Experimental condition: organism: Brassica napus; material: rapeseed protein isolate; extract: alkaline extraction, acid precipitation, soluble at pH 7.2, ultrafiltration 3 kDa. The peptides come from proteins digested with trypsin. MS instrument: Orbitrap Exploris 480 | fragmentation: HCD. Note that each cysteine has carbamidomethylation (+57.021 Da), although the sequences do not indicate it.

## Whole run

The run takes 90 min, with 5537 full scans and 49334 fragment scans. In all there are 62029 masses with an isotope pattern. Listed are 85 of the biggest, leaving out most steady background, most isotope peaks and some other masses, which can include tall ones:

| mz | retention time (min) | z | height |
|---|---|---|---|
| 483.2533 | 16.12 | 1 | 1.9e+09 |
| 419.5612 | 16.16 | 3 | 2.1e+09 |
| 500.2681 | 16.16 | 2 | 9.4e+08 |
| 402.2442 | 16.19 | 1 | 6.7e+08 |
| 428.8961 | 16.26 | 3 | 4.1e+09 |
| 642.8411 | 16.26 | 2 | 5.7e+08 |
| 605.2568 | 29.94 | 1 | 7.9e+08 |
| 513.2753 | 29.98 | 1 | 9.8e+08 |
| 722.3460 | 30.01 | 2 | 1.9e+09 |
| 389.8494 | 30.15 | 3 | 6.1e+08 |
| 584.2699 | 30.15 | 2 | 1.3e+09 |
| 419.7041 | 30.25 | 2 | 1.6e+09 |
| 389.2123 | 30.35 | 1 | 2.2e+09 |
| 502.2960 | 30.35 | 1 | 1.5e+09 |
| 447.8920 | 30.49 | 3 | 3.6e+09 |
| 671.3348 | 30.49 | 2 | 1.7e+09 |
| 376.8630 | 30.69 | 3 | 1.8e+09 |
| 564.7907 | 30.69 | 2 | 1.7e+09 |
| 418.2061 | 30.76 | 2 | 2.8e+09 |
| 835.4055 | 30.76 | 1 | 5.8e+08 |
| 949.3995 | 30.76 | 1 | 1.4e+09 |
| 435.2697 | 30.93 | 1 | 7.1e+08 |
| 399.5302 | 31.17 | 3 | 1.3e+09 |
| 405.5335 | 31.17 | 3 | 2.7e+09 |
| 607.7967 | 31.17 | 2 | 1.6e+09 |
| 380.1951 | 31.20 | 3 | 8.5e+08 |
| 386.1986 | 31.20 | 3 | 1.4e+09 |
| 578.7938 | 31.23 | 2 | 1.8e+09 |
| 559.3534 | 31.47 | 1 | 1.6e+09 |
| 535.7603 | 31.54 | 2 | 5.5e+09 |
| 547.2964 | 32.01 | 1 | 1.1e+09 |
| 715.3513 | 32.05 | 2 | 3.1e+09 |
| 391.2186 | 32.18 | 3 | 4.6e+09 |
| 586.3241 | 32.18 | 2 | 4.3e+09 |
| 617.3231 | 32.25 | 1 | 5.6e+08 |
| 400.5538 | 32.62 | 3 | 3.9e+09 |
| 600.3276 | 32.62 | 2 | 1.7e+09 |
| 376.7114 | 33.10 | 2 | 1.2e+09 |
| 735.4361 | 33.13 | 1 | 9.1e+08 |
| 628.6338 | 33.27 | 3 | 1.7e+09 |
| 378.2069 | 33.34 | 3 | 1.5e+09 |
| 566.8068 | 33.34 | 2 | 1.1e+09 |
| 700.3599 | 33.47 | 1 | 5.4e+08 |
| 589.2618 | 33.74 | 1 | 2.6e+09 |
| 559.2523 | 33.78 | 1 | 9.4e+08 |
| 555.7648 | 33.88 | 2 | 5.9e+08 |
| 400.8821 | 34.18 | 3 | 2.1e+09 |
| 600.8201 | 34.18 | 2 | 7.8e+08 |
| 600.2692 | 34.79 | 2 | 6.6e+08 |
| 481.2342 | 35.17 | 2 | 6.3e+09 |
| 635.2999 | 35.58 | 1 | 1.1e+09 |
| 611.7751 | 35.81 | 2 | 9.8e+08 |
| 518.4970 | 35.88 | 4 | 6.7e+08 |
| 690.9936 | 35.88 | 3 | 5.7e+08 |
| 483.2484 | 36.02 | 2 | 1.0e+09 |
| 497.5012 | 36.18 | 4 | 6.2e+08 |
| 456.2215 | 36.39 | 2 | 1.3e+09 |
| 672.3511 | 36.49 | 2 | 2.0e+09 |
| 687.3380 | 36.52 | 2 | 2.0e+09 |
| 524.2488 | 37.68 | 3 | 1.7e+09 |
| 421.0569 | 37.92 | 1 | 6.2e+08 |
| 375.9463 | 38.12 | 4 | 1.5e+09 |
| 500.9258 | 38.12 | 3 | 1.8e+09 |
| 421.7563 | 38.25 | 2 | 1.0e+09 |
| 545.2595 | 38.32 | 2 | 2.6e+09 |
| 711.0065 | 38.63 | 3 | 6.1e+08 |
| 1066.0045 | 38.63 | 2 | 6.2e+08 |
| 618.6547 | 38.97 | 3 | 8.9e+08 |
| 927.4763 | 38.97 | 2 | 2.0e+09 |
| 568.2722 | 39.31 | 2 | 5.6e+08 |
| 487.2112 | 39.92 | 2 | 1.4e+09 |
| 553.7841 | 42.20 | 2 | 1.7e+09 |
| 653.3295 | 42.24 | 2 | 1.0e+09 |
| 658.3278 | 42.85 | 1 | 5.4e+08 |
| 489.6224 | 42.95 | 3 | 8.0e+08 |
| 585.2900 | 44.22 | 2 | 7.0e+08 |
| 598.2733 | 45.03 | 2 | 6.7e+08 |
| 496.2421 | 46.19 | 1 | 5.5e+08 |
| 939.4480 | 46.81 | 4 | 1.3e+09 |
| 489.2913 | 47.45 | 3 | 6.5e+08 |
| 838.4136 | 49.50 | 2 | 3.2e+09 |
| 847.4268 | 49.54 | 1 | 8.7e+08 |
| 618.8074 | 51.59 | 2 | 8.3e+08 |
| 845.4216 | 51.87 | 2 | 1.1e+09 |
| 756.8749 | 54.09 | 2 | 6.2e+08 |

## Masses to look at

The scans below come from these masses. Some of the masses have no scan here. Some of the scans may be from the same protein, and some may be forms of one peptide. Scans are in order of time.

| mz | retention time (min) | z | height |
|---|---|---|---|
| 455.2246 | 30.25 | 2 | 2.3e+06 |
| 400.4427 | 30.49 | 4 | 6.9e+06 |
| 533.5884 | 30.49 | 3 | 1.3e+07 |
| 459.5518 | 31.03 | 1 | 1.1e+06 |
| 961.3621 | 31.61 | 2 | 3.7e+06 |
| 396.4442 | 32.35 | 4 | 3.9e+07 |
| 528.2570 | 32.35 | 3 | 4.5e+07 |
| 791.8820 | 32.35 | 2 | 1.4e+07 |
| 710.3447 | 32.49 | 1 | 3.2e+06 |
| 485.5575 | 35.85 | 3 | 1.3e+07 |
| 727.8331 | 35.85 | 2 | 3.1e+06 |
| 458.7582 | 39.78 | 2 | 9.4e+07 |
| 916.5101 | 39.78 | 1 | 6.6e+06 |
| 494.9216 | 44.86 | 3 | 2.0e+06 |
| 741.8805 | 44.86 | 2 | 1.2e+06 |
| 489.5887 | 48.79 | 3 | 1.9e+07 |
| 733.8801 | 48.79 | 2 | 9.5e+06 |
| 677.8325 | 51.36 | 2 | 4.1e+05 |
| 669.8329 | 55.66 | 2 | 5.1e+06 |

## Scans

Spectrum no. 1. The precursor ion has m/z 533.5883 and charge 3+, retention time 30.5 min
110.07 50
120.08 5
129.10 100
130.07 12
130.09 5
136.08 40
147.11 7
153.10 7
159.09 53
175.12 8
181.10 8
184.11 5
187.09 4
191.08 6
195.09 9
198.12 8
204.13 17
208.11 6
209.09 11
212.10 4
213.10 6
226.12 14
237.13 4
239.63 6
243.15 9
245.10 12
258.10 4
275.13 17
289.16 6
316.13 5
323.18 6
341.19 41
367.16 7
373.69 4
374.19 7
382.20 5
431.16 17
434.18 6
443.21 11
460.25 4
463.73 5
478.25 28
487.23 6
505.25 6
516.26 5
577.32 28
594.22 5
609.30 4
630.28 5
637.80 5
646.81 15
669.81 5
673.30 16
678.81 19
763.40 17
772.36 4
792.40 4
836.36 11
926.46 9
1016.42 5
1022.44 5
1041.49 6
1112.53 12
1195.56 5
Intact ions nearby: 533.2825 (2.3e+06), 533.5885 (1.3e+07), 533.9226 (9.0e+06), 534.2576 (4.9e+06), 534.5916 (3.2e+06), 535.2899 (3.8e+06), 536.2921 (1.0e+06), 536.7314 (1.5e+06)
Match: KNPM[+15.9949]ADYWVHHGK
Conf.: 0.99
Could also be: none close
Protein: BnaAnng05720D protein (BnaAnng05720D, A0A078HPD4)
Labelled peaks: {"147.11": "y1 +K", "204.13": "y2 +G", "341.19": "y3 +H", "478.25": "y4 +H", "239.63": "y4^2", "577.32": "y5 +V", "289.16": "y5^2", "763.40": "y6 +W", "382.20": "y6^2", "926.46": "y7 +Y", "463.73": "y7^2", "1041.49": "y8 +D", "1112.53": "y9 +A", "630.28": "y10^2 +M[+15.9949]", "678.81": "y11^2 +P", "243.15": "b2 +KN", "487.23": "b4 +PM[+15.9949]", "673.30": "b6 +AD", "836.36": "b7 +Y", "1022.44": "b8 +W", "129.10": "y1-H2O", "130.09": "y1-NH3", "323.18": "y3-H2O", "373.69": "y6-NH3^2", "1195.56": "y10-CH4SO", "646.81": "y11-CH4SO^2", "669.81": "y11-H2O^2", "226.12": "b2-NH3", "609.30": "b6-CH4SO", "772.36": "b7-CH4SO", "184.11": "int. NP-CO", "195.09": "int. HG", "212.10": "int. NP", "237.13": "int. VH", "245.10": "int. PM[+15.9949]", "275.13": "int. HH", "316.13": "int. PM[+15.9949]A", "374.19": "int. VHH", "431.16": "int. PM[+15.9949]AD", "594.22": "int. PM[+15.9949]ADY", "110.07": "imm H", "136.08": "imm Y", "159.09": "imm W"}

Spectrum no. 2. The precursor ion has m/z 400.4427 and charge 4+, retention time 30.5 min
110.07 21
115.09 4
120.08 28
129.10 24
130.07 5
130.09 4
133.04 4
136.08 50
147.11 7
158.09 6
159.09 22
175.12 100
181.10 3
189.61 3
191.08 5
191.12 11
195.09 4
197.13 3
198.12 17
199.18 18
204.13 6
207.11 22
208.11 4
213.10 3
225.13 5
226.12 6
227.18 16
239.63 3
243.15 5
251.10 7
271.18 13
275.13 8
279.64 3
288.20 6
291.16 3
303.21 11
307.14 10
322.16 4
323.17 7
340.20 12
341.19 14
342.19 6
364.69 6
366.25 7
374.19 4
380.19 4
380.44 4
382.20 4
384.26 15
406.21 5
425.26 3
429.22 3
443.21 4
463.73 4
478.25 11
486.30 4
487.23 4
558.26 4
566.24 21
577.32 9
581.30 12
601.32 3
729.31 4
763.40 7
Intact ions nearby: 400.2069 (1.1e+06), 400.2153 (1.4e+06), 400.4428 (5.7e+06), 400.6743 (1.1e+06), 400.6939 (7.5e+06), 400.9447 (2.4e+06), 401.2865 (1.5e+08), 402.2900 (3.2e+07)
Same neutral mass as scan 1, in a different charge state and at about the same time. Shared peaks include that scan's y2, y3, y4, y4^2, y5, y6, y6^2 and y7^2.
Match: KNPM[+15.9949]ADYWVHHGK
Conf.: 0.99
Could also be: none close
Protein: BnaAnng05720D protein (BnaAnng05720D, A0A078HPD4)
Labelled peaks: {"147.11": "y1 +K", "204.13": "y2 +G", "341.19": "y3 +H", "478.25": "y4 +H", "239.63": "y4^2", "577.32": "y5 +V", "763.40": "y6 +W", "382.20": "y6^2", "463.73": "y7^2 +Y", "243.15": "b2 +KN", "340.20": "b3 +P", "487.23": "b4 +M[+15.9949]", "558.26": "b5 +A", "279.64": "b5^2", "129.10": "y1-H2O", "130.09": "y1-NH3", "226.12": "b2-NH3", "323.17": "b3-NH3", "374.19": "int. VHH", "110.07": "imm H", "136.08": "imm Y", "159.09": "imm W"}

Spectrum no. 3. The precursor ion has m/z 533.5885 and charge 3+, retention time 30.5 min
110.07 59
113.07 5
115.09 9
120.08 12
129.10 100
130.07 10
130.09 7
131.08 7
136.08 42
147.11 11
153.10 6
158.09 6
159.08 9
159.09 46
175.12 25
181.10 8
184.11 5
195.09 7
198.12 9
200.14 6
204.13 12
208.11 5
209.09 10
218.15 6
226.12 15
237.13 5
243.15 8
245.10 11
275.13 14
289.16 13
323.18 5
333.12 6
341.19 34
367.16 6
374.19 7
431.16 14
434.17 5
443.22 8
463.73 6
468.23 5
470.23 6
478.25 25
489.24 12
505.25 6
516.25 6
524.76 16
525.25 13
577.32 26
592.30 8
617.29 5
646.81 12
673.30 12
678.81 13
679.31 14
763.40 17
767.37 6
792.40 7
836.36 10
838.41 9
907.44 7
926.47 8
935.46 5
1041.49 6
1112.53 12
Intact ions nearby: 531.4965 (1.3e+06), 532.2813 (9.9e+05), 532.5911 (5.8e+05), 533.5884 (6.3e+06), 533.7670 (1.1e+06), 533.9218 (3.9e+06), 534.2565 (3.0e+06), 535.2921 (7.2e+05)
Same precursor as scan 1 and at about the same time. Recurring here: that scan's y5, y5^2, y6, y7, y7^2, y8, y9 and y11^2.
Match: KNPM[+15.9949]ADYWVHHGK
Conf.: 0.99
Could also be: none close
Protein: BnaAnng05720D protein (BnaAnng05720D, A0A078HPD4)
Labelled peaks: {"147.11": "y1 +K", "204.13": "y2 +G", "341.19": "y3 +H", "478.25": "y4 +H", "577.32": "y5 +V", "289.16": "y5^2", "763.40": "y6 +W", "926.47": "y7 +Y", "463.73": "y7^2", "1041.49": "y8 +D", "1112.53": "y9 +A", "678.81": "y11^2 +PM[+15.9949]", "243.15": "b2 +KN", "673.30": "b6", "836.36": "b7 +Y", "129.10": "y1-H2O", "130.09": "y1-NH3", "323.18": "y3-H2O", "646.81": "y11-CH4SO^2", "226.12": "b2-NH3", "113.07": "b2-H2O^2", "195.09": "int. HG", "237.13": "int. VH", "245.10": "int. PM[+15.9949]", "275.13": "int. HH", "374.19": "int. VHH", "431.16": "int. PM[+15.9949]AD", "110.07": "imm H", "136.08": "imm Y", "159.09": "imm W", "679.31": "y11^2 isotope"}

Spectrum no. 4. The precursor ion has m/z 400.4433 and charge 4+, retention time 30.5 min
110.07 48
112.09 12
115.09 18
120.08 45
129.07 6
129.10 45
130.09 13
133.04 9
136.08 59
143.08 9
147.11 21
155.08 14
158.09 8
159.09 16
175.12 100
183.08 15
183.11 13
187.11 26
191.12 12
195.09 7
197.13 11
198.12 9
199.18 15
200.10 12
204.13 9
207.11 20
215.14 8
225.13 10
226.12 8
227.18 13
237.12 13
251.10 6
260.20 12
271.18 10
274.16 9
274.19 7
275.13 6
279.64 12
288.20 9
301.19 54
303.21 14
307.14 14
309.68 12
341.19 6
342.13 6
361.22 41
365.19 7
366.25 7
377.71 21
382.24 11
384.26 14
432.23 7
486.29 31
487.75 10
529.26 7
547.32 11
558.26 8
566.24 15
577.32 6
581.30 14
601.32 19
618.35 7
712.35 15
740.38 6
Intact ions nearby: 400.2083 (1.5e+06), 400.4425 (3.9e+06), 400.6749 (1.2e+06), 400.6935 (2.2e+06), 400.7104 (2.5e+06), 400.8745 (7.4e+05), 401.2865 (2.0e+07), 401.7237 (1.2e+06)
The same neutral mass as scan 3, at another charge and at about the same time. Recurring here: scan 3's y1, y2, y3 and y5.
Match: KNPM[+15.9949]ADYWVHHGK
Conf.: 0.90
Could also be: none close
Protein: BnaAnng05720D protein (BnaAnng05720D, A0A078HPD4)
Labelled peaks: {"147.11": "y1 +K", "204.13": "y2 +G", "341.19": "y3 +H", "577.32": "y5 +VH", "279.64": "b5^2", "129.10": "y1-H2O", "130.09": "y1-NH3", "187.11": "y2-NH3", "226.12": "b2-NH3", "110.07": "imm H", "136.08": "imm Y", "159.09": "imm W"}

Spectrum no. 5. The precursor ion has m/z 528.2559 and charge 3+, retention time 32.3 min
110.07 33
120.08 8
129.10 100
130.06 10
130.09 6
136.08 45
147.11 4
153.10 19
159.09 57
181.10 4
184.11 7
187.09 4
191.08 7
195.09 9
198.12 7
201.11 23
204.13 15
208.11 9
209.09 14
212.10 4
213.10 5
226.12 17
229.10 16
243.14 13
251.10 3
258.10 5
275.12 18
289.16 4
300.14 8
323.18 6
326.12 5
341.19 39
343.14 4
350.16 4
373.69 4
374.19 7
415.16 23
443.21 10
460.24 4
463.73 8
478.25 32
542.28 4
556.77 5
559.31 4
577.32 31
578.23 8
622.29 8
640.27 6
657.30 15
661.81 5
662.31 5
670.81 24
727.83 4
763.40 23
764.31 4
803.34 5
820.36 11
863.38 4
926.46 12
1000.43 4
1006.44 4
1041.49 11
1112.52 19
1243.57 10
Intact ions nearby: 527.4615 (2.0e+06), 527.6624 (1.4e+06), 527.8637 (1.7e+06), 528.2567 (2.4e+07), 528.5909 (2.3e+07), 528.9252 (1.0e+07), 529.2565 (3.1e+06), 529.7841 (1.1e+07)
Compared with scan 2, the neutral mass is about 16.00 Da lighter. The peaks in common include that scan's b2, y1, y2, y3, y4, y5, y6 and y7^2. Moved by the same mass: that scan's b5 to 542.28.
Match: KNPMADYWVHHGK
Conf.: 0.99
Could also be: none close
Protein: BnaAnng05720D protein (BnaAnng05720D, A0A078HPD4)
Labelled peaks: {"147.11": "y1 +K", "204.13": "y2 +G", "341.19": "y3 +H", "478.25": "y4 +H", "577.32": "y5 +V", "289.16": "y5^2", "763.40": "y6 +W", "926.46": "y7 +Y", "463.73": "y7^2", "1041.49": "y8 +D", "1112.52": "y9 +A", "556.77": "y9^2", "1243.57": "y10 +M", "622.29": "y10^2", "670.81": "y11^2 +P", "727.83": "y12^2 +N", "243.14": "b2 +KN", "542.28": "b5 +PMA", "657.30": "b6 +D", "820.36": "b7 +Y", "1006.44": "b8 +W", "129.10": "y1-H2O", "130.09": "y1-NH3", "323.18": "y3-H2O", "460.24": "y4-H2O", "373.69": "y6-NH3^2", "661.81": "y11-H2O^2", "226.12": "b2-NH3", "640.27": "b6-NH3", "803.34": "b7-NH3", "184.11": "int. NP-CO", "195.09": "int. HG", "201.11": "int. PM-CO", "212.10": "int. NP", "229.10": "int. PM", "275.12": "int. HH", "300.14": "int. PMA", "343.14": "int. NPM", "374.19": "int. VHH", "415.16": "int. PMAD", "578.23": "int. PMADY", "764.31": "int. PMADYW", "110.07": "imm H", "136.08": "imm Y", "159.09": "imm W", "662.31": "y11-H2O^2 isotope"}

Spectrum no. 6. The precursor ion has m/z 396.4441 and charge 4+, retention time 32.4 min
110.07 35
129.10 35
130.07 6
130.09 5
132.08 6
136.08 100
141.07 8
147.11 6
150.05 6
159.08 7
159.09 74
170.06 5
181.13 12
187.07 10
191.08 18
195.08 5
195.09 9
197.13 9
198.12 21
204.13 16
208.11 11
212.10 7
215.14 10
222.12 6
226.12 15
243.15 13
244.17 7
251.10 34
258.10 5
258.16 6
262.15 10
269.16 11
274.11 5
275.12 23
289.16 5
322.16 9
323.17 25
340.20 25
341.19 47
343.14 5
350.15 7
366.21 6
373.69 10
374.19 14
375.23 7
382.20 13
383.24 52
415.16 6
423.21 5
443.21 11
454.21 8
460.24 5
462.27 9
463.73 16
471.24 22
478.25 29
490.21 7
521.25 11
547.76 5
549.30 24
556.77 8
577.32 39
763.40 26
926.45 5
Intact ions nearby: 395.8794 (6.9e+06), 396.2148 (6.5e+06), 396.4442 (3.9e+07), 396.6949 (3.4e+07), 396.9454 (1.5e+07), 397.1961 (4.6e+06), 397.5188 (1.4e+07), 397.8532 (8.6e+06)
Same neutral mass as scan 5, in a different charge state and at about the same time. Shared peaks include scan 5's y3, y4, y5, y5^2, y6, y7, y7^2 and y9^2.
Match: KNPMADYWVHHGK
Conf.: 0.99
Could also be: none close
Protein: BnaAnng05720D protein (BnaAnng05720D, A0A078HPD4)
Labelled peaks: {"147.11": "y1 +K", "204.13": "y2 +G", "341.19": "y3 +H", "478.25": "y4 +H", "577.32": "y5 +V", "289.16": "y5^2", "763.40": "y6 +W", "382.20": "y6^2", "926.45": "y7 +Y", "463.73": "y7^2", "521.25": "y8^2 +D", "556.77": "y9^2 +A", "243.15": "b2 +KN", "340.20": "b3 +P", "471.24": "b4 +M", "129.10": "y1-H2O", "130.09": "y1-NH3", "460.24": "y4-H2O", "373.69": "y6-NH3^2", "547.76": "y9-H2O^2", "226.12": "b2-NH3", "323.17": "b3-NH3", "454.21": "b4-NH3", "159.08": "int. AD-CO", "187.07": "int. AD", "195.09": "int. HG", "212.10": "int. NP", "275.12": "int. HH", "343.14": "int. NPM", "374.19": "int. VHH", "415.16": "int. PMAD", "423.21": "int. WVH", "110.07": "imm H", "136.08": "imm Y", "159.09": "imm W"}

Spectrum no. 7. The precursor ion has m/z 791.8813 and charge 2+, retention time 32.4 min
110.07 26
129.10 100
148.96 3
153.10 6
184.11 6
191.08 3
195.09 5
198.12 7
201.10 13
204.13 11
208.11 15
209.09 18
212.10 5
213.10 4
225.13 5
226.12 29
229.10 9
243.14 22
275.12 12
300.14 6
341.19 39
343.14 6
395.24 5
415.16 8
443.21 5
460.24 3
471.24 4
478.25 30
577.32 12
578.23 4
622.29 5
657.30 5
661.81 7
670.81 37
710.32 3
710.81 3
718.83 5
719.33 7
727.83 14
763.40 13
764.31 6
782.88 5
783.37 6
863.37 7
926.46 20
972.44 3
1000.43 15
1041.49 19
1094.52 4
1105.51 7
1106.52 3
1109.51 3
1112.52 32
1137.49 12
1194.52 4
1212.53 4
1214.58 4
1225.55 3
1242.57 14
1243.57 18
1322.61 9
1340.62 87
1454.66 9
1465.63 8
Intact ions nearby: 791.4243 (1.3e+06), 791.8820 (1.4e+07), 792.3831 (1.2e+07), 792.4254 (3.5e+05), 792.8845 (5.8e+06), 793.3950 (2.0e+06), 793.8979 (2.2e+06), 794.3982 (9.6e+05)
The same neutral mass as scan 6, at another charge and at about the same time. The peaks in common include that scan's b2, b4, y2, y3, y4, y5, y6 and y7.
Match: KNPMADYWVHHGK
Conf.: 0.99
Could also be: none close
Protein: BnaAnng05720D protein (BnaAnng05720D, A0A078HPD4)
Labelled peaks: {"204.13": "y2 +GK", "341.19": "y3 +H", "478.25": "y4 +H", "577.32": "y5 +V", "763.40": "y6 +W", "926.46": "y7 +Y", "1041.49": "y8 +D", "1112.52": "y9 +A", "1243.57": "y10 +M", "622.29": "y10^2", "1340.62": "y11 +P", "670.81": "y11^2", "1454.66": "y12 +N", "727.83": "y12^2", "243.14": "b2 +KN", "471.24": "b4 +PM", "657.30": "b6 +AD", "1105.51": "b9 +YWV", "1242.57": "b10 +H", "718.83": "b12^2 +HG", "129.10": "y1-H2O", "460.24": "y4-H2O", "1094.52": "y9-H2O", "1322.61": "y11-H2O", "661.81": "y11-H2O^2", "719.33": "y12-NH3^2", "225.13": "b2-H2O", "226.12": "b2-NH3", "1225.55": "b10-NH3", "710.32": "b12-NH3^2", "1214.58": "a10", "782.88": "parent-H2O^2", "783.37": "parent-NH3^2", "184.11": "int. NP-CO", "195.09": "int. HG", "201.10": "int. PM-CO", "212.10": "int. NP", "229.10": "int. PM", "275.12": "int. HH", "300.14": "int. PMA", "343.14": "int. NPM", "415.16": "int. PMAD", "578.23": "int. PMADY", "764.31": "int. PMADYW", "110.07": "imm H"}

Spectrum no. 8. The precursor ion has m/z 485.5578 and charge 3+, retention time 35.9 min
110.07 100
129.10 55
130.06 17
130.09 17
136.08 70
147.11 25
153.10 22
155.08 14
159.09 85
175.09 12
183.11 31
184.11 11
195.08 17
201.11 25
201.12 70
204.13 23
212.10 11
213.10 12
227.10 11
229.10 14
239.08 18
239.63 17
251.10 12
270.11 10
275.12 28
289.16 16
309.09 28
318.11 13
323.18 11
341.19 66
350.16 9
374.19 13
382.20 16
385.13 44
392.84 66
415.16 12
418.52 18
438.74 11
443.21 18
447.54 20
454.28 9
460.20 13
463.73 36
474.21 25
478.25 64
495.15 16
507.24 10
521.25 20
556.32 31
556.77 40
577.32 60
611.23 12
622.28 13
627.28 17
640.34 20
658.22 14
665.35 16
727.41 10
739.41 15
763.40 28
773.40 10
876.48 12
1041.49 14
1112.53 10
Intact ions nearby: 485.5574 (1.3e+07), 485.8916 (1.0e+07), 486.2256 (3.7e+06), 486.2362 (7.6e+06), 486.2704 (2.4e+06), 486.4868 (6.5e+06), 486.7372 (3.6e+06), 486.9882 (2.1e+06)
Compared with scan 5, this peptide measures about 128.09 Da lighter. Shared peaks include that scan's y5, y5^2, y6, y7^2, y8, y9, y9^2 and y10^2.
Match: NPMADYWVHHGK
Conf.: 0.99
Could also be: none close
Protein: BnaAnng05720D protein (BnaAnng05720D, A0A078HPD4)
Labelled peaks: {"147.11": "y1 +K", "204.13": "y2 +G", "341.19": "y3 +H", "478.25": "y4 +H", "239.63": "y4^2", "577.32": "y5 +V", "289.16": "y5^2", "763.40": "y6 +W", "382.20": "y6^2", "463.73": "y7^2 +Y", "1041.49": "y8 +D", "521.25": "y8^2", "1112.53": "y9 +A", "556.77": "y9^2", "622.28": "y10^2 +M", "447.54": "y11^3 +P", "212.10": "b2 +NP", "129.10": "y1-H2O", "130.09": "y1-NH3", "323.18": "y3-H2O", "195.08": "b2-NH3", "184.11": "a2", "201.11": "int. PM-CO", "229.10": "int. PM", "275.12": "int. HH", "318.11": "int. MAD", "374.19": "int. VHH", "415.16": "int. PMAD", "110.07": "imm H", "136.08": "imm Y", "159.09": "imm W"}

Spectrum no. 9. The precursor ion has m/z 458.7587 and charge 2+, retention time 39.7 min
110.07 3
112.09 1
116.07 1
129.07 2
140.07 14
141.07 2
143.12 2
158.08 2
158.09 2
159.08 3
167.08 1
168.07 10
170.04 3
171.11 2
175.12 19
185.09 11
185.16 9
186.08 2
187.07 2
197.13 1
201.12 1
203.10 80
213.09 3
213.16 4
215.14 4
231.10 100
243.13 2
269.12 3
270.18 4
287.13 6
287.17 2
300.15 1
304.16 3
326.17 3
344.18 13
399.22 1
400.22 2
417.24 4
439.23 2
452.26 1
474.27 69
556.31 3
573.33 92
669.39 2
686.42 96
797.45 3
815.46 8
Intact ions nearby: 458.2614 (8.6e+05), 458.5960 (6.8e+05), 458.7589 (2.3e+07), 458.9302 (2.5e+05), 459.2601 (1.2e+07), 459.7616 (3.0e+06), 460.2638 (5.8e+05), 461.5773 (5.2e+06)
Match: TEIVGLER
Conf.: 0.99
Could also be: none close
Protein: BnaAnng05720D protein (BnaAnng05720D, A0A078HPD4)
Labelled peaks: {"175.12": "y1 +R", "304.16": "y2 +E", "417.24": "y3 +L", "474.27": "y4 +G", "573.33": "y5 +V", "287.17": "y5^2", "686.42": "y6 +I", "815.46": "y7 +E", "231.10": "b2 +TE", "344.18": "b3 +I", "158.09": "y1-NH3", "287.13": "y2-NH3", "400.22": "y3-NH3", "556.31": "y5-NH3", "669.39": "y6-NH3", "797.45": "y7-H2O", "213.09": "b2-H2O", "326.17": "b3-H2O", "203.10": "a2", "143.12": "int. GL-CO", "171.11": "int. GL", "185.16": "int. IV-CO", "213.16": "int. IV", "215.14": "int. EI-CO", "243.13": "int. EI", "270.18": "int. IVG", "300.15": "int. GLE", "399.22": "int. EIVG", "112.09": "imm R-NH3"}

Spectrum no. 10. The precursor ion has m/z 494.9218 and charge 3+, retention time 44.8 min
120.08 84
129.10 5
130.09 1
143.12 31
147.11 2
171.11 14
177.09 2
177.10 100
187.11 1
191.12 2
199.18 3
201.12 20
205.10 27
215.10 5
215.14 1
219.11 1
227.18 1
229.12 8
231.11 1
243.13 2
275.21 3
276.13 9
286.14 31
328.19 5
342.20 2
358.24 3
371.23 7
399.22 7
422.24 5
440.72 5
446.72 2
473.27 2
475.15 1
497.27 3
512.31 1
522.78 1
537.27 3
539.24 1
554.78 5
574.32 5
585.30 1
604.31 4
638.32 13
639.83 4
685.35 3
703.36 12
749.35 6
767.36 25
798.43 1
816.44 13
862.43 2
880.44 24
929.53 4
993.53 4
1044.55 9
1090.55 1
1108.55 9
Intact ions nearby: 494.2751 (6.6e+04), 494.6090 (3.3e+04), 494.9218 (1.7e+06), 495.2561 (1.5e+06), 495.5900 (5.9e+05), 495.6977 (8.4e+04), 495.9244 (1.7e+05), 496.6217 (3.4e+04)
Match: GFAVDIIETDM[+15.9949]KK
Conf.: 0.99
Could also be: none close
Protein: BnaAnng05720D protein (BnaAnng05720D, A0A078HPD4)
Labelled peaks: {"147.11": "y1 +K", "275.21": "y2 +K", "422.24": "y3 +M[+15.9949]", "537.27": "y4 +D", "638.32": "y5 +T", "767.36": "y6 +E", "880.44": "y7 +I", "440.72": "y7^2", "993.53": "y8 +I", "497.27": "y8^2", "1108.55": "y9 +D", "554.78": "y9^2", "604.31": "y10^2 +V", "639.83": "y11^2 +A", "205.10": "b2 +GF", "276.13": "b3 +A", "129.10": "y1-H2O", "130.09": "y1-NH3", "358.24": "y3-CH4SO", "473.27": "y4-CH4SO", "574.32": "y5-CH4SO", "703.36": "y6-CH4SO", "749.35": "y6-H2O", "816.44": "y7-CH4SO", "862.43": "y7-H2O", "929.53": "y8-CH4SO", "1044.55": "y9-CH4SO", "1090.55": "y9-H2O", "522.78": "y9-CH4SO^2", "585.30": "b6-H2O", "177.10": "a2", "143.12": "int. AV-CO", "171.11": "int. AV", "187.11": "int. VD-CO", "191.12": "int. FA-CO", "199.18": "int. II-CO", "201.12": "int. DI-CO", "215.10": "int. VD", "215.14": "int. IE-CO", "219.11": "int. FA", "227.18": "int. II", "229.12": "int. DI", "243.13": "int. IE", "286.14": "int. AVD", "328.19": "int. VDI", "342.20": "int. DII", "399.22": "int. AVDI", "120.08": "imm F"}

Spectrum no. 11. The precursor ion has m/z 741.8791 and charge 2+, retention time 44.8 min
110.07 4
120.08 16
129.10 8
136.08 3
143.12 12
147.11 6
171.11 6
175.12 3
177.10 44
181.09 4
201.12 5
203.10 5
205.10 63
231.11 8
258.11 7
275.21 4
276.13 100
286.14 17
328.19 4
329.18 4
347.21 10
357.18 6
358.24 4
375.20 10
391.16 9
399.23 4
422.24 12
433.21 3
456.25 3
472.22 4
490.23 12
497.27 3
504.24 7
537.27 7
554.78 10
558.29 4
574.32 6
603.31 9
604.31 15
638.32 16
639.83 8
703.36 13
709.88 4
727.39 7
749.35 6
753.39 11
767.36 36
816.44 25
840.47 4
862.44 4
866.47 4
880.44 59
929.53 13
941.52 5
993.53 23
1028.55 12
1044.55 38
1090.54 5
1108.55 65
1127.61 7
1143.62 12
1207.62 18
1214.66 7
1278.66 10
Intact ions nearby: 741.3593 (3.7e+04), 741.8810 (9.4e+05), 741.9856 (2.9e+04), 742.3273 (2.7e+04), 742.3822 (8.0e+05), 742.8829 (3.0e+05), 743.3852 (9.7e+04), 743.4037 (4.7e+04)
Same neutral mass as scan 10, in a different charge state and at about the same time. The peaks in common include that scan's y6, y7, y8, y8^2, y9, y9^2, y10^2 and y11^2.
Match: GFAVDIIETDM[+15.9949]KK
Conf.: 0.99
Could also be: none close
Protein: BnaAnng05720D protein (BnaAnng05720D, A0A078HPD4)
Labelled peaks: {"147.11": "y1 +K", "275.21": "y2 +K", "422.24": "y3 +M[+15.9949]", "537.27": "y4 +D", "638.32": "y5 +T", "767.36": "y6 +E", "880.44": "y7 +I", "993.53": "y8 +I", "497.27": "y8^2", "1108.55": "y9 +D", "554.78": "y9^2", "1207.62": "y10 +V", "604.31": "y10^2", "1278.66": "y11 +A", "639.83": "y11^2", "205.10": "b2 +GF", "276.13": "b3 +A", "375.20": "b4 +V", "490.23": "b5 +D", "603.31": "b6 +I", "129.10": "y1-H2O", "358.24": "y3-CH4SO", "574.32": "y5-CH4SO", "703.36": "y6-CH4SO", "749.35": "y6-H2O", "816.44": "y7-CH4SO", "862.44": "y7-H2O", "929.53": "y8-CH4SO", "1044.55": "y9-CH4SO", "1090.54": "y9-H2O", "1143.62": "y10-CH4SO", "1214.66": "y11-CH4SO", "472.22": "b5-H2O", "177.10": "a2", "347.21": "a4", "709.88": "parent-CH4SO^2", "143.12": "int. AV-CO", "171.11": "int. AV", "286.14": "int. AVD", "328.19": "int. VDI", "391.16": "int. DM[+15.9949]K", "399.23": "int. AVDI", "433.21": "int. FAVD", "120.08": "imm F"}
Looks chimeric with: AADVVSTIVQNNPR (2+), giving y1 175.12, b3 258.11, b4 357.18, b5 456.25, y6 727.39, y7 840.47, y8 941.52, y9 1028.55, y10 1127.61

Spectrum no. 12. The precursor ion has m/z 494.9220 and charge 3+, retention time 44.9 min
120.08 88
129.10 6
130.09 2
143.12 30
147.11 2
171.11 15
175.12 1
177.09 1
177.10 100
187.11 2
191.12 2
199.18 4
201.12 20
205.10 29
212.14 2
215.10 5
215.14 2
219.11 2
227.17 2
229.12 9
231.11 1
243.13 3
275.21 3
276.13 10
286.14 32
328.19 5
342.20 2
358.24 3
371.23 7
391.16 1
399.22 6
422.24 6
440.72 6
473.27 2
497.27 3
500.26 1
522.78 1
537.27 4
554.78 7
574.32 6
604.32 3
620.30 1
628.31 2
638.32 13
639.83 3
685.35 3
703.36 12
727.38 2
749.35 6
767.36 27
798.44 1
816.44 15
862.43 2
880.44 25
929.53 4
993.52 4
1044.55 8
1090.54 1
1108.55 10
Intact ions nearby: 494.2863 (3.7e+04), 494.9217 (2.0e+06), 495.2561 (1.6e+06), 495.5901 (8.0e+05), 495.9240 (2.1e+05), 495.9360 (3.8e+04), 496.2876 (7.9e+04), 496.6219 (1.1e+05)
Same neutral mass as scan 11, at another charge and at about the same time. Shared peaks include that scan's y6, y7, y8, y8^2, y9, y9^2, y10^2 and y11^2.
Match: GFAVDIIETDM[+15.9949]KK
Conf.: 0.99
Could also be: none close
Protein: BnaAnng05720D protein (BnaAnng05720D, A0A078HPD4)
Labelled peaks: {"147.11": "y1 +K", "275.21": "y2 +K", "422.24": "y3 +M[+15.9949]", "537.27": "y4 +D", "638.32": "y5 +T", "767.36": "y6 +E", "880.44": "y7 +I", "440.72": "y7^2", "993.52": "y8 +I", "497.27": "y8^2", "1108.55": "y9 +D", "554.78": "y9^2", "604.32": "y10^2 +V", "639.83": "y11^2 +A", "205.10": "b2 +GF", "276.13": "b3 +A", "129.10": "y1-H2O", "130.09": "y1-NH3", "358.24": "y3-CH4SO", "473.27": "y4-CH4SO", "574.32": "y5-CH4SO", "620.30": "y5-H2O", "703.36": "y6-CH4SO", "749.35": "y6-H2O", "816.44": "y7-CH4SO", "862.43": "y7-H2O", "929.53": "y8-CH4SO", "1044.55": "y9-CH4SO", "1090.54": "y9-H2O", "522.78": "y9-CH4SO^2", "177.10": "a2", "143.12": "int. AV-CO", "171.11": "int. AV", "187.11": "int. VD-CO", "191.12": "int. FA-CO", "199.18": "int. II-CO", "201.12": "int. DI-CO", "215.10": "int. VD", "215.14": "int. IE-CO", "219.11": "int. FA", "227.17": "int. II", "229.12": "int. DI", "243.13": "int. IE", "286.14": "int. AVD", "328.19": "int. VDI", "342.20": "int. DII", "391.16": "int. DM[+15.9949]K", "399.22": "int. AVDI", "120.08": "imm F"}

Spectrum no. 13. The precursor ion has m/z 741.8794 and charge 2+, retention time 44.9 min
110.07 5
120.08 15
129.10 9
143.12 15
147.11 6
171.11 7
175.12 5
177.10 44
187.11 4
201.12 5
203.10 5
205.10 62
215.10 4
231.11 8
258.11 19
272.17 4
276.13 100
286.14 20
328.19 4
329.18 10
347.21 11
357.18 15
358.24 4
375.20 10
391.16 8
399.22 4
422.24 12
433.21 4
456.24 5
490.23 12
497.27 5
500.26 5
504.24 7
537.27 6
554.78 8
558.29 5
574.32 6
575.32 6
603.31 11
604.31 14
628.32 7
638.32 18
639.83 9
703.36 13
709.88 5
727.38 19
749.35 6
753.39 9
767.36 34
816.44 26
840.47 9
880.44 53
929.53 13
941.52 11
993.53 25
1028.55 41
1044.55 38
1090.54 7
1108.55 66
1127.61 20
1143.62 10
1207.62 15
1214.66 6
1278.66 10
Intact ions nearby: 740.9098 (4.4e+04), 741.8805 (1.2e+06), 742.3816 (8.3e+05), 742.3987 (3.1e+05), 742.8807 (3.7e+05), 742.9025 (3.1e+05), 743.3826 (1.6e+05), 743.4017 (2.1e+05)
The same neutral mass as scan 12, in a different charge state and at about the same time. The peaks in common include that scan's y6, y7, y8, y8^2, y9, y9^2, y10^2 and y11^2.
Match: GFAVDIIETDM[+15.9949]KK
Conf.: 0.99
Could also be: none close
Protein: BnaAnng05720D protein (BnaAnng05720D, A0A078HPD4)
Labelled peaks: {"147.11": "y1 +K", "422.24": "y3 +M[+15.9949]K", "537.27": "y4 +D", "638.32": "y5 +T", "767.36": "y6 +E", "880.44": "y7 +I", "993.53": "y8 +I", "497.27": "y8^2", "1108.55": "y9 +D", "554.78": "y9^2", "1207.62": "y10 +V", "604.31": "y10^2", "1278.66": "y11 +A", "639.83": "y11^2", "205.10": "b2 +GF", "276.13": "b3 +A", "375.20": "b4 +V", "490.23": "b5 +D", "603.31": "b6 +I", "129.10": "y1-H2O", "358.24": "y3-CH4SO", "574.32": "y5-CH4SO", "703.36": "y6-CH4SO", "749.35": "y6-H2O", "816.44": "y7-CH4SO", "929.53": "y8-CH4SO", "1044.55": "y9-CH4SO", "1090.54": "y9-H2O", "1143.62": "y10-CH4SO", "1214.66": "y11-CH4SO", "177.10": "a2", "347.21": "a4", "575.32": "a6", "709.88": "parent-CH4SO^2", "143.12": "int. AV-CO", "171.11": "int. AV", "187.11": "int. VD-CO", "215.10": "int. VD", "286.14": "int. AVD", "328.19": "int. VDI", "391.16": "int. DM[+15.9949]K", "399.22": "int. AVDI", "433.21": "int. FAVD", "120.08": "imm F"}
Looks chimeric with: AADVVSTIVQNNPR (2+), giving y1 175.12, b3 258.11, y2 272.17, b4 357.18, b5 456.24, y4 500.26, y5 628.32, y6 727.38, y7 840.47, y8 941.52, y9 1028.55, y10 1127.61

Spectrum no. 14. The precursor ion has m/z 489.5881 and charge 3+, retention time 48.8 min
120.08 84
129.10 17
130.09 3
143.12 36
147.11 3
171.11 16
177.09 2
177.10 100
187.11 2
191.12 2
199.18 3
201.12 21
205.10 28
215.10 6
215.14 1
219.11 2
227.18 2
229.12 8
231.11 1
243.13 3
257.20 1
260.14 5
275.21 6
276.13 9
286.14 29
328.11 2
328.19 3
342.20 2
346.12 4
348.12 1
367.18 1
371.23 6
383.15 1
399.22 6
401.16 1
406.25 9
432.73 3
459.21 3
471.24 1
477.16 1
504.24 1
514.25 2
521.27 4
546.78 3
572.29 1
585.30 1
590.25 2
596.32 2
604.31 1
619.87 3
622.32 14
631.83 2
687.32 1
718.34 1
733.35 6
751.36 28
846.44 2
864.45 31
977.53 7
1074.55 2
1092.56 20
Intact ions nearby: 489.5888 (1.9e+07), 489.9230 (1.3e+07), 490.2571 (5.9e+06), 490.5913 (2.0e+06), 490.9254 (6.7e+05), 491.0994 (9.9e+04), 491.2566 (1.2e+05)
Against scan 10, this peptide measures about 16.00 Da lighter. Shared peaks include scan 10's b2, b3, y1 and y2. Moved by the same mass: scan 10's y3 to 406.25, y4 to 521.27, y5 to 622.32, y6 to 751.36, y7 to 864.45.
Match: GFAVDIIETDMKK
Conf.: 0.99
Could also be: none close
Protein: BnaAnng05720D protein (BnaAnng05720D, A0A078HPD4)
Labelled peaks: {"147.11": "y1 +K", "275.21": "y2 +K", "406.25": "y3 +M", "521.27": "y4 +D", "622.32": "y5 +T", "751.36": "y6 +E", "864.45": "y7 +I", "432.73": "y7^2", "977.53": "y8 +I", "1092.56": "y9 +D", "546.78": "y9^2", "596.32": "y10^2 +V", "631.83": "y11^2 +A", "205.10": "b2 +GF", "276.13": "b3 +A", "129.10": "y1-H2O", "130.09": "y1-NH3", "257.20": "y2-H2O", "504.24": "y4-NH3", "604.31": "y5-H2O", "733.35": "y6-H2O", "367.18": "y6-H2O^2", "846.44": "y7-H2O", "1074.55": "y9-H2O", "585.30": "b6-H2O", "177.10": "a2", "143.12": "int. AV-CO", "171.11": "int. AV", "187.11": "int. VD-CO", "191.12": "int. FA-CO", "199.18": "int. II-CO", "201.12": "int. DI-CO", "215.10": "int. VD", "215.14": "int. IE-CO", "219.11": "int. FA", "227.18": "int. II", "229.12": "int. DI", "243.13": "int. IE", "260.14": "int. MK", "286.14": "int. AVD", "328.11": "int. ETD-H2O", "328.19": "int. VDI", "342.20": "int. DII", "346.12": "int. ETD", "348.12": "int. TDM", "399.22": "int. AVDI", "459.21": "int. IETD", "471.24": "int. DIIE", "477.16": "int. ETDM", "120.08": "imm F"}

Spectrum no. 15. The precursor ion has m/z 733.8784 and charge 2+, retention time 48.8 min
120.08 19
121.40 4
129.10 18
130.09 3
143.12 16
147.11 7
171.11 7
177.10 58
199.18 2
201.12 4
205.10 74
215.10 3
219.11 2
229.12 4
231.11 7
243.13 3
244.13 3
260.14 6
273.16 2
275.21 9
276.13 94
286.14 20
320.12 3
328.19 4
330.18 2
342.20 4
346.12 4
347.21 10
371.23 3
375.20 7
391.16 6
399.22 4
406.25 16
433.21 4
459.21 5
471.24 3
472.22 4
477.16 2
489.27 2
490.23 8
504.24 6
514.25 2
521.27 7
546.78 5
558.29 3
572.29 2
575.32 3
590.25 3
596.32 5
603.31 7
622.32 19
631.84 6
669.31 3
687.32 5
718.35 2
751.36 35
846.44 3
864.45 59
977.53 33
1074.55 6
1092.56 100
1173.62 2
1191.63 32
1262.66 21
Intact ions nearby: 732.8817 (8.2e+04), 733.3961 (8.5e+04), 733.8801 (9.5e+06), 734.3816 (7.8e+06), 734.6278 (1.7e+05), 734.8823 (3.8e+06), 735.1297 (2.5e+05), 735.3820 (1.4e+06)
Same neutral mass as scan 14, in a different charge state and at about the same time. Shared peaks include scan 14's y5, y6, y7, y8, y9, y9^2, y10^2 and y11^2.
Match: GFAVDIIETDMKK
Conf.: 0.99
Could also be: none close
Protein: BnaAnng05720D protein (BnaAnng05720D, A0A078HPD4)
Labelled peaks: {"147.11": "y1 +K", "275.21": "y2 +K", "406.25": "y3 +M", "521.27": "y4 +D", "622.32": "y5 +T", "751.36": "y6 +E", "864.45": "y7 +I", "977.53": "y8 +I", "489.27": "y8^2", "1092.56": "y9 +D", "546.78": "y9^2", "1191.63": "y10 +V", "596.32": "y10^2", "1262.66": "y11 +A", "631.84": "y11^2", "205.10": "b2 +GF", "276.13": "b3 +A", "375.20": "b4 +V", "490.23": "b5 +D", "603.31": "b6 +I", "129.10": "y1-H2O", "130.09": "y1-NH3", "504.24": "y4-NH3", "846.44": "y7-H2O", "1074.55": "y9-H2O", "1173.62": "y10-H2O", "472.22": "b5-H2O", "177.10": "a2", "347.21": "a4", "575.32": "a6", "143.12": "int. AV-CO", "171.11": "int. AV", "201.12": "int. DI-CO", "215.10": "int. VD", "219.11": "int. FA", "229.12": "int. DI", "243.13": "int. IE", "260.14": "int. MK", "286.14": "int. AVD", "328.19": "int. VDI", "342.20": "int. DII", "346.12": "int. ETD", "399.22": "int. AVDI", "433.21": "int. FAVD", "459.21": "int. IETD", "471.24": "int. DIIE", "477.16": "int. ETDM", "120.08": "imm F"}

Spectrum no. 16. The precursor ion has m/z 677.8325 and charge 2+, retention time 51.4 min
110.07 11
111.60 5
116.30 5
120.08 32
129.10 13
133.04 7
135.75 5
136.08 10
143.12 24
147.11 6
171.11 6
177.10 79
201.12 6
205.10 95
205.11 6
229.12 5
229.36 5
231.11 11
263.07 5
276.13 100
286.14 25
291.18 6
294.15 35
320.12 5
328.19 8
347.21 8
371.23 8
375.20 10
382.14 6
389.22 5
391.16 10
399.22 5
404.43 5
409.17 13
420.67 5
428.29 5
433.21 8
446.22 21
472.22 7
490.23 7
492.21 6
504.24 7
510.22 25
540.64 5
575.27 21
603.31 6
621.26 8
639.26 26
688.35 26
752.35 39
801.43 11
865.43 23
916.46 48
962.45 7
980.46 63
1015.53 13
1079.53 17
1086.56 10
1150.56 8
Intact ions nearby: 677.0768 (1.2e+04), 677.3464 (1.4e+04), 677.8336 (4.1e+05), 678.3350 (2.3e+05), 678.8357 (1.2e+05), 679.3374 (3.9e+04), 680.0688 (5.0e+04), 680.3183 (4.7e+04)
Relative to scan 10, this peptide measures about 128.09 Da lighter. Shared peaks include scan 10's b2, b3 and y1. Moved by the same mass: scan 10's y3 to 294.15 (y2 here), y4 to 409.17 (y3 here), y5 to 510.22 (y4 here), y6 to 639.26 (y5 here), y7 to 752.35 (y6 here).
Match: GFAVDIIETDM[+15.9949]K
Conf.: 0.99
Could also be: none close
Protein: BnaAnng05720D protein (BnaAnng05720D, A0A078HPD4)
Labelled peaks: {"147.11": "y1 +K", "294.15": "y2 +M[+15.9949]", "409.17": "y3 +D", "510.22": "y4 +T", "639.26": "y5 +E", "752.35": "y6 +I", "865.43": "y7 +I", "980.46": "y8 +D", "1079.53": "y9 +V", "1150.56": "y10 +A", "205.10": "b2 +GF", "276.13": "b3 +A", "375.20": "b4 +V", "490.23": "b5 +D", "603.31": "b6 +I", "129.10": "y1-H2O", "391.16": "y3-H2O", "446.22": "y4-CH4SO", "492.21": "y4-H2O", "575.27": "y5-CH4SO", "621.26": "y5-H2O", "688.35": "y6-CH4SO", "801.43": "y7-CH4SO", "916.46": "y8-CH4SO", "962.45": "y8-H2O", "1015.53": "y9-CH4SO", "1086.56": "y10-CH4SO", "472.22": "b5-H2O", "177.10": "a2", "347.21": "a4", "143.12": "int. AV-CO", "171.11": "int. AV", "201.12": "int. DI-CO", "229.12": "int. DI", "263.07": "int. DM[+15.9949]", "286.14": "int. AVD", "328.19": "int. VDI", "399.22": "int. AVDI", "433.21": "int. FAVD", "120.08": "imm F"}

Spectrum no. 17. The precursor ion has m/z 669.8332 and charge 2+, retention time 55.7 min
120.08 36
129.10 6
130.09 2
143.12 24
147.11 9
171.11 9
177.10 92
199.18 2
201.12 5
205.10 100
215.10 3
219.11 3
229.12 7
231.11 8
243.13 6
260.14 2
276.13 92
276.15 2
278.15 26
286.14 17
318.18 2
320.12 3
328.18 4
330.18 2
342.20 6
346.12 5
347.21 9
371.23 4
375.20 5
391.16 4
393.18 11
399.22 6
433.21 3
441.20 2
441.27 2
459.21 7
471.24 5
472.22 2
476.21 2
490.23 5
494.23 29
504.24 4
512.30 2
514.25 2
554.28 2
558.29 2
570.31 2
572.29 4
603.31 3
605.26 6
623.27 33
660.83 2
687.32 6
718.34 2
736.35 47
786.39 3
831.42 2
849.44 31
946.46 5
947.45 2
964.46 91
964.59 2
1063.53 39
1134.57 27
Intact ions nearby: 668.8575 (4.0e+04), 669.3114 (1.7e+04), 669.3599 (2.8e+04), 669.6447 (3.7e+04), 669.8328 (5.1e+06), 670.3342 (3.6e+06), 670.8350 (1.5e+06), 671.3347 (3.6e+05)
Compared with scan 16, this peptide measures about 16.00 Da lighter. Shared peaks include scan 16's b2, b3, b4, b5, b6 and y1. Moved by the same mass: scan 16's y2 to 278.15, y3 to 393.18, y4 to 494.23, y5 to 623.27, y6 to 736.35.
Match: GFAVDIIETDMK
Conf.: 0.99
Could also be: none close
Protein: BnaAnng05720D protein (BnaAnng05720D, A0A078HPD4)
Labelled peaks: {"147.11": "y1 +K", "278.15": "y2 +M", "393.18": "y3 +D", "494.23": "y4 +T", "623.27": "y5 +E", "736.35": "y6 +I", "849.44": "y7 +I", "964.46": "y8 +D", "1063.53": "y9 +V", "1134.57": "y10 +A", "205.10": "b2 +GF", "276.13": "b3 +A", "375.20": "b4 +V", "490.23": "b5 +D", "603.31": "b6 +I", "129.10": "y1-H2O", "130.09": "y1-NH3", "260.14": "y2-H2O", "476.21": "y4-H2O", "605.26": "y5-H2O", "718.34": "y6-H2O", "831.42": "y7-H2O", "946.46": "y8-H2O", "472.22": "b5-H2O", "177.10": "a2", "347.21": "a4", "660.83": "parent-H2O^2", "143.12": "int. AV-CO", "171.11": "int. AV", "201.12": "int. DI-CO", "215.10": "int. VD", "219.11": "int. FA", "229.12": "int. DI", "243.13": "int. IE", "286.14": "int. AVD", "318.18": "int. FAV", "328.18": "int. VDI", "342.20": "int. DII", "346.12": "int. ETD", "399.22": "int. AVDI", "433.21": "int. FAVD", "441.27": "int. VDII", "459.21": "int. IETD", "471.24": "int. DIIE", "120.08": "imm F"}

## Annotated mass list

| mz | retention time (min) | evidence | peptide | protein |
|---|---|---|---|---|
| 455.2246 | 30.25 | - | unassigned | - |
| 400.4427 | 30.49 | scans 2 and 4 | KNPM[+15.9949]ADYWVHHGK | BnaAnng05720D protein (A0A078HPD4) |
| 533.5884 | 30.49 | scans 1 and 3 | KNPM[+15.9949]ADYWVHHGK | BnaAnng05720D protein (A0A078HPD4) |
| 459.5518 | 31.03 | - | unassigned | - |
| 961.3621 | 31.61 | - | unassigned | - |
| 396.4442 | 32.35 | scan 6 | KNPMADYWVHHGK | BnaAnng05720D protein (A0A078HPD4) |
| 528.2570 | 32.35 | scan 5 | KNPMADYWVHHGK | BnaAnng05720D protein (A0A078HPD4) |
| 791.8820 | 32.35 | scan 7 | KNPMADYWVHHGK | BnaAnng05720D protein (A0A078HPD4) |
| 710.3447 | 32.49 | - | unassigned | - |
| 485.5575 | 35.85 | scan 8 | NPMADYWVHHGK | BnaAnng05720D protein (A0A078HPD4) |
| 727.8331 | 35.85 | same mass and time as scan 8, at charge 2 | NPMADYWVHHGK | BnaAnng05720D protein (A0A078HPD4) |
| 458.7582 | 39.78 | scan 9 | TEIVGLER | BnaAnng05720D protein (A0A078HPD4) |
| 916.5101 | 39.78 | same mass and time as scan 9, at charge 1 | TEIVGLER | BnaAnng05720D protein (A0A078HPD4) |
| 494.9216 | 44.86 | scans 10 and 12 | GFAVDIIETDM[+15.9949]KK | BnaAnng05720D protein (A0A078HPD4) |
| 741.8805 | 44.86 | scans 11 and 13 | GFAVDIIETDM[+15.9949]KK | BnaAnng05720D protein (A0A078HPD4) |
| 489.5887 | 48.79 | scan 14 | GFAVDIIETDMKK | BnaAnng05720D protein (A0A078HPD4) |
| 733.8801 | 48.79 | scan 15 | GFAVDIIETDMKK | BnaAnng05720D protein (A0A078HPD4) |
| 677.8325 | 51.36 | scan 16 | GFAVDIIETDM[+15.9949]K | BnaAnng05720D protein (A0A078HPD4) |
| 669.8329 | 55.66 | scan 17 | GFAVDIIETDMK | BnaAnng05720D protein (A0A078HPD4) |

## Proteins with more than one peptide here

- Scans 1, 2, 3, 4, 5, 6, 7, 8, 9, 10, 11, 12, 13, 14, 15, 16 and 17: 5 peptides of BnaAnng05720D protein (BnaAnng05720D, A0A078HPD4). These scans cover residues 208-241 of its 246 residues.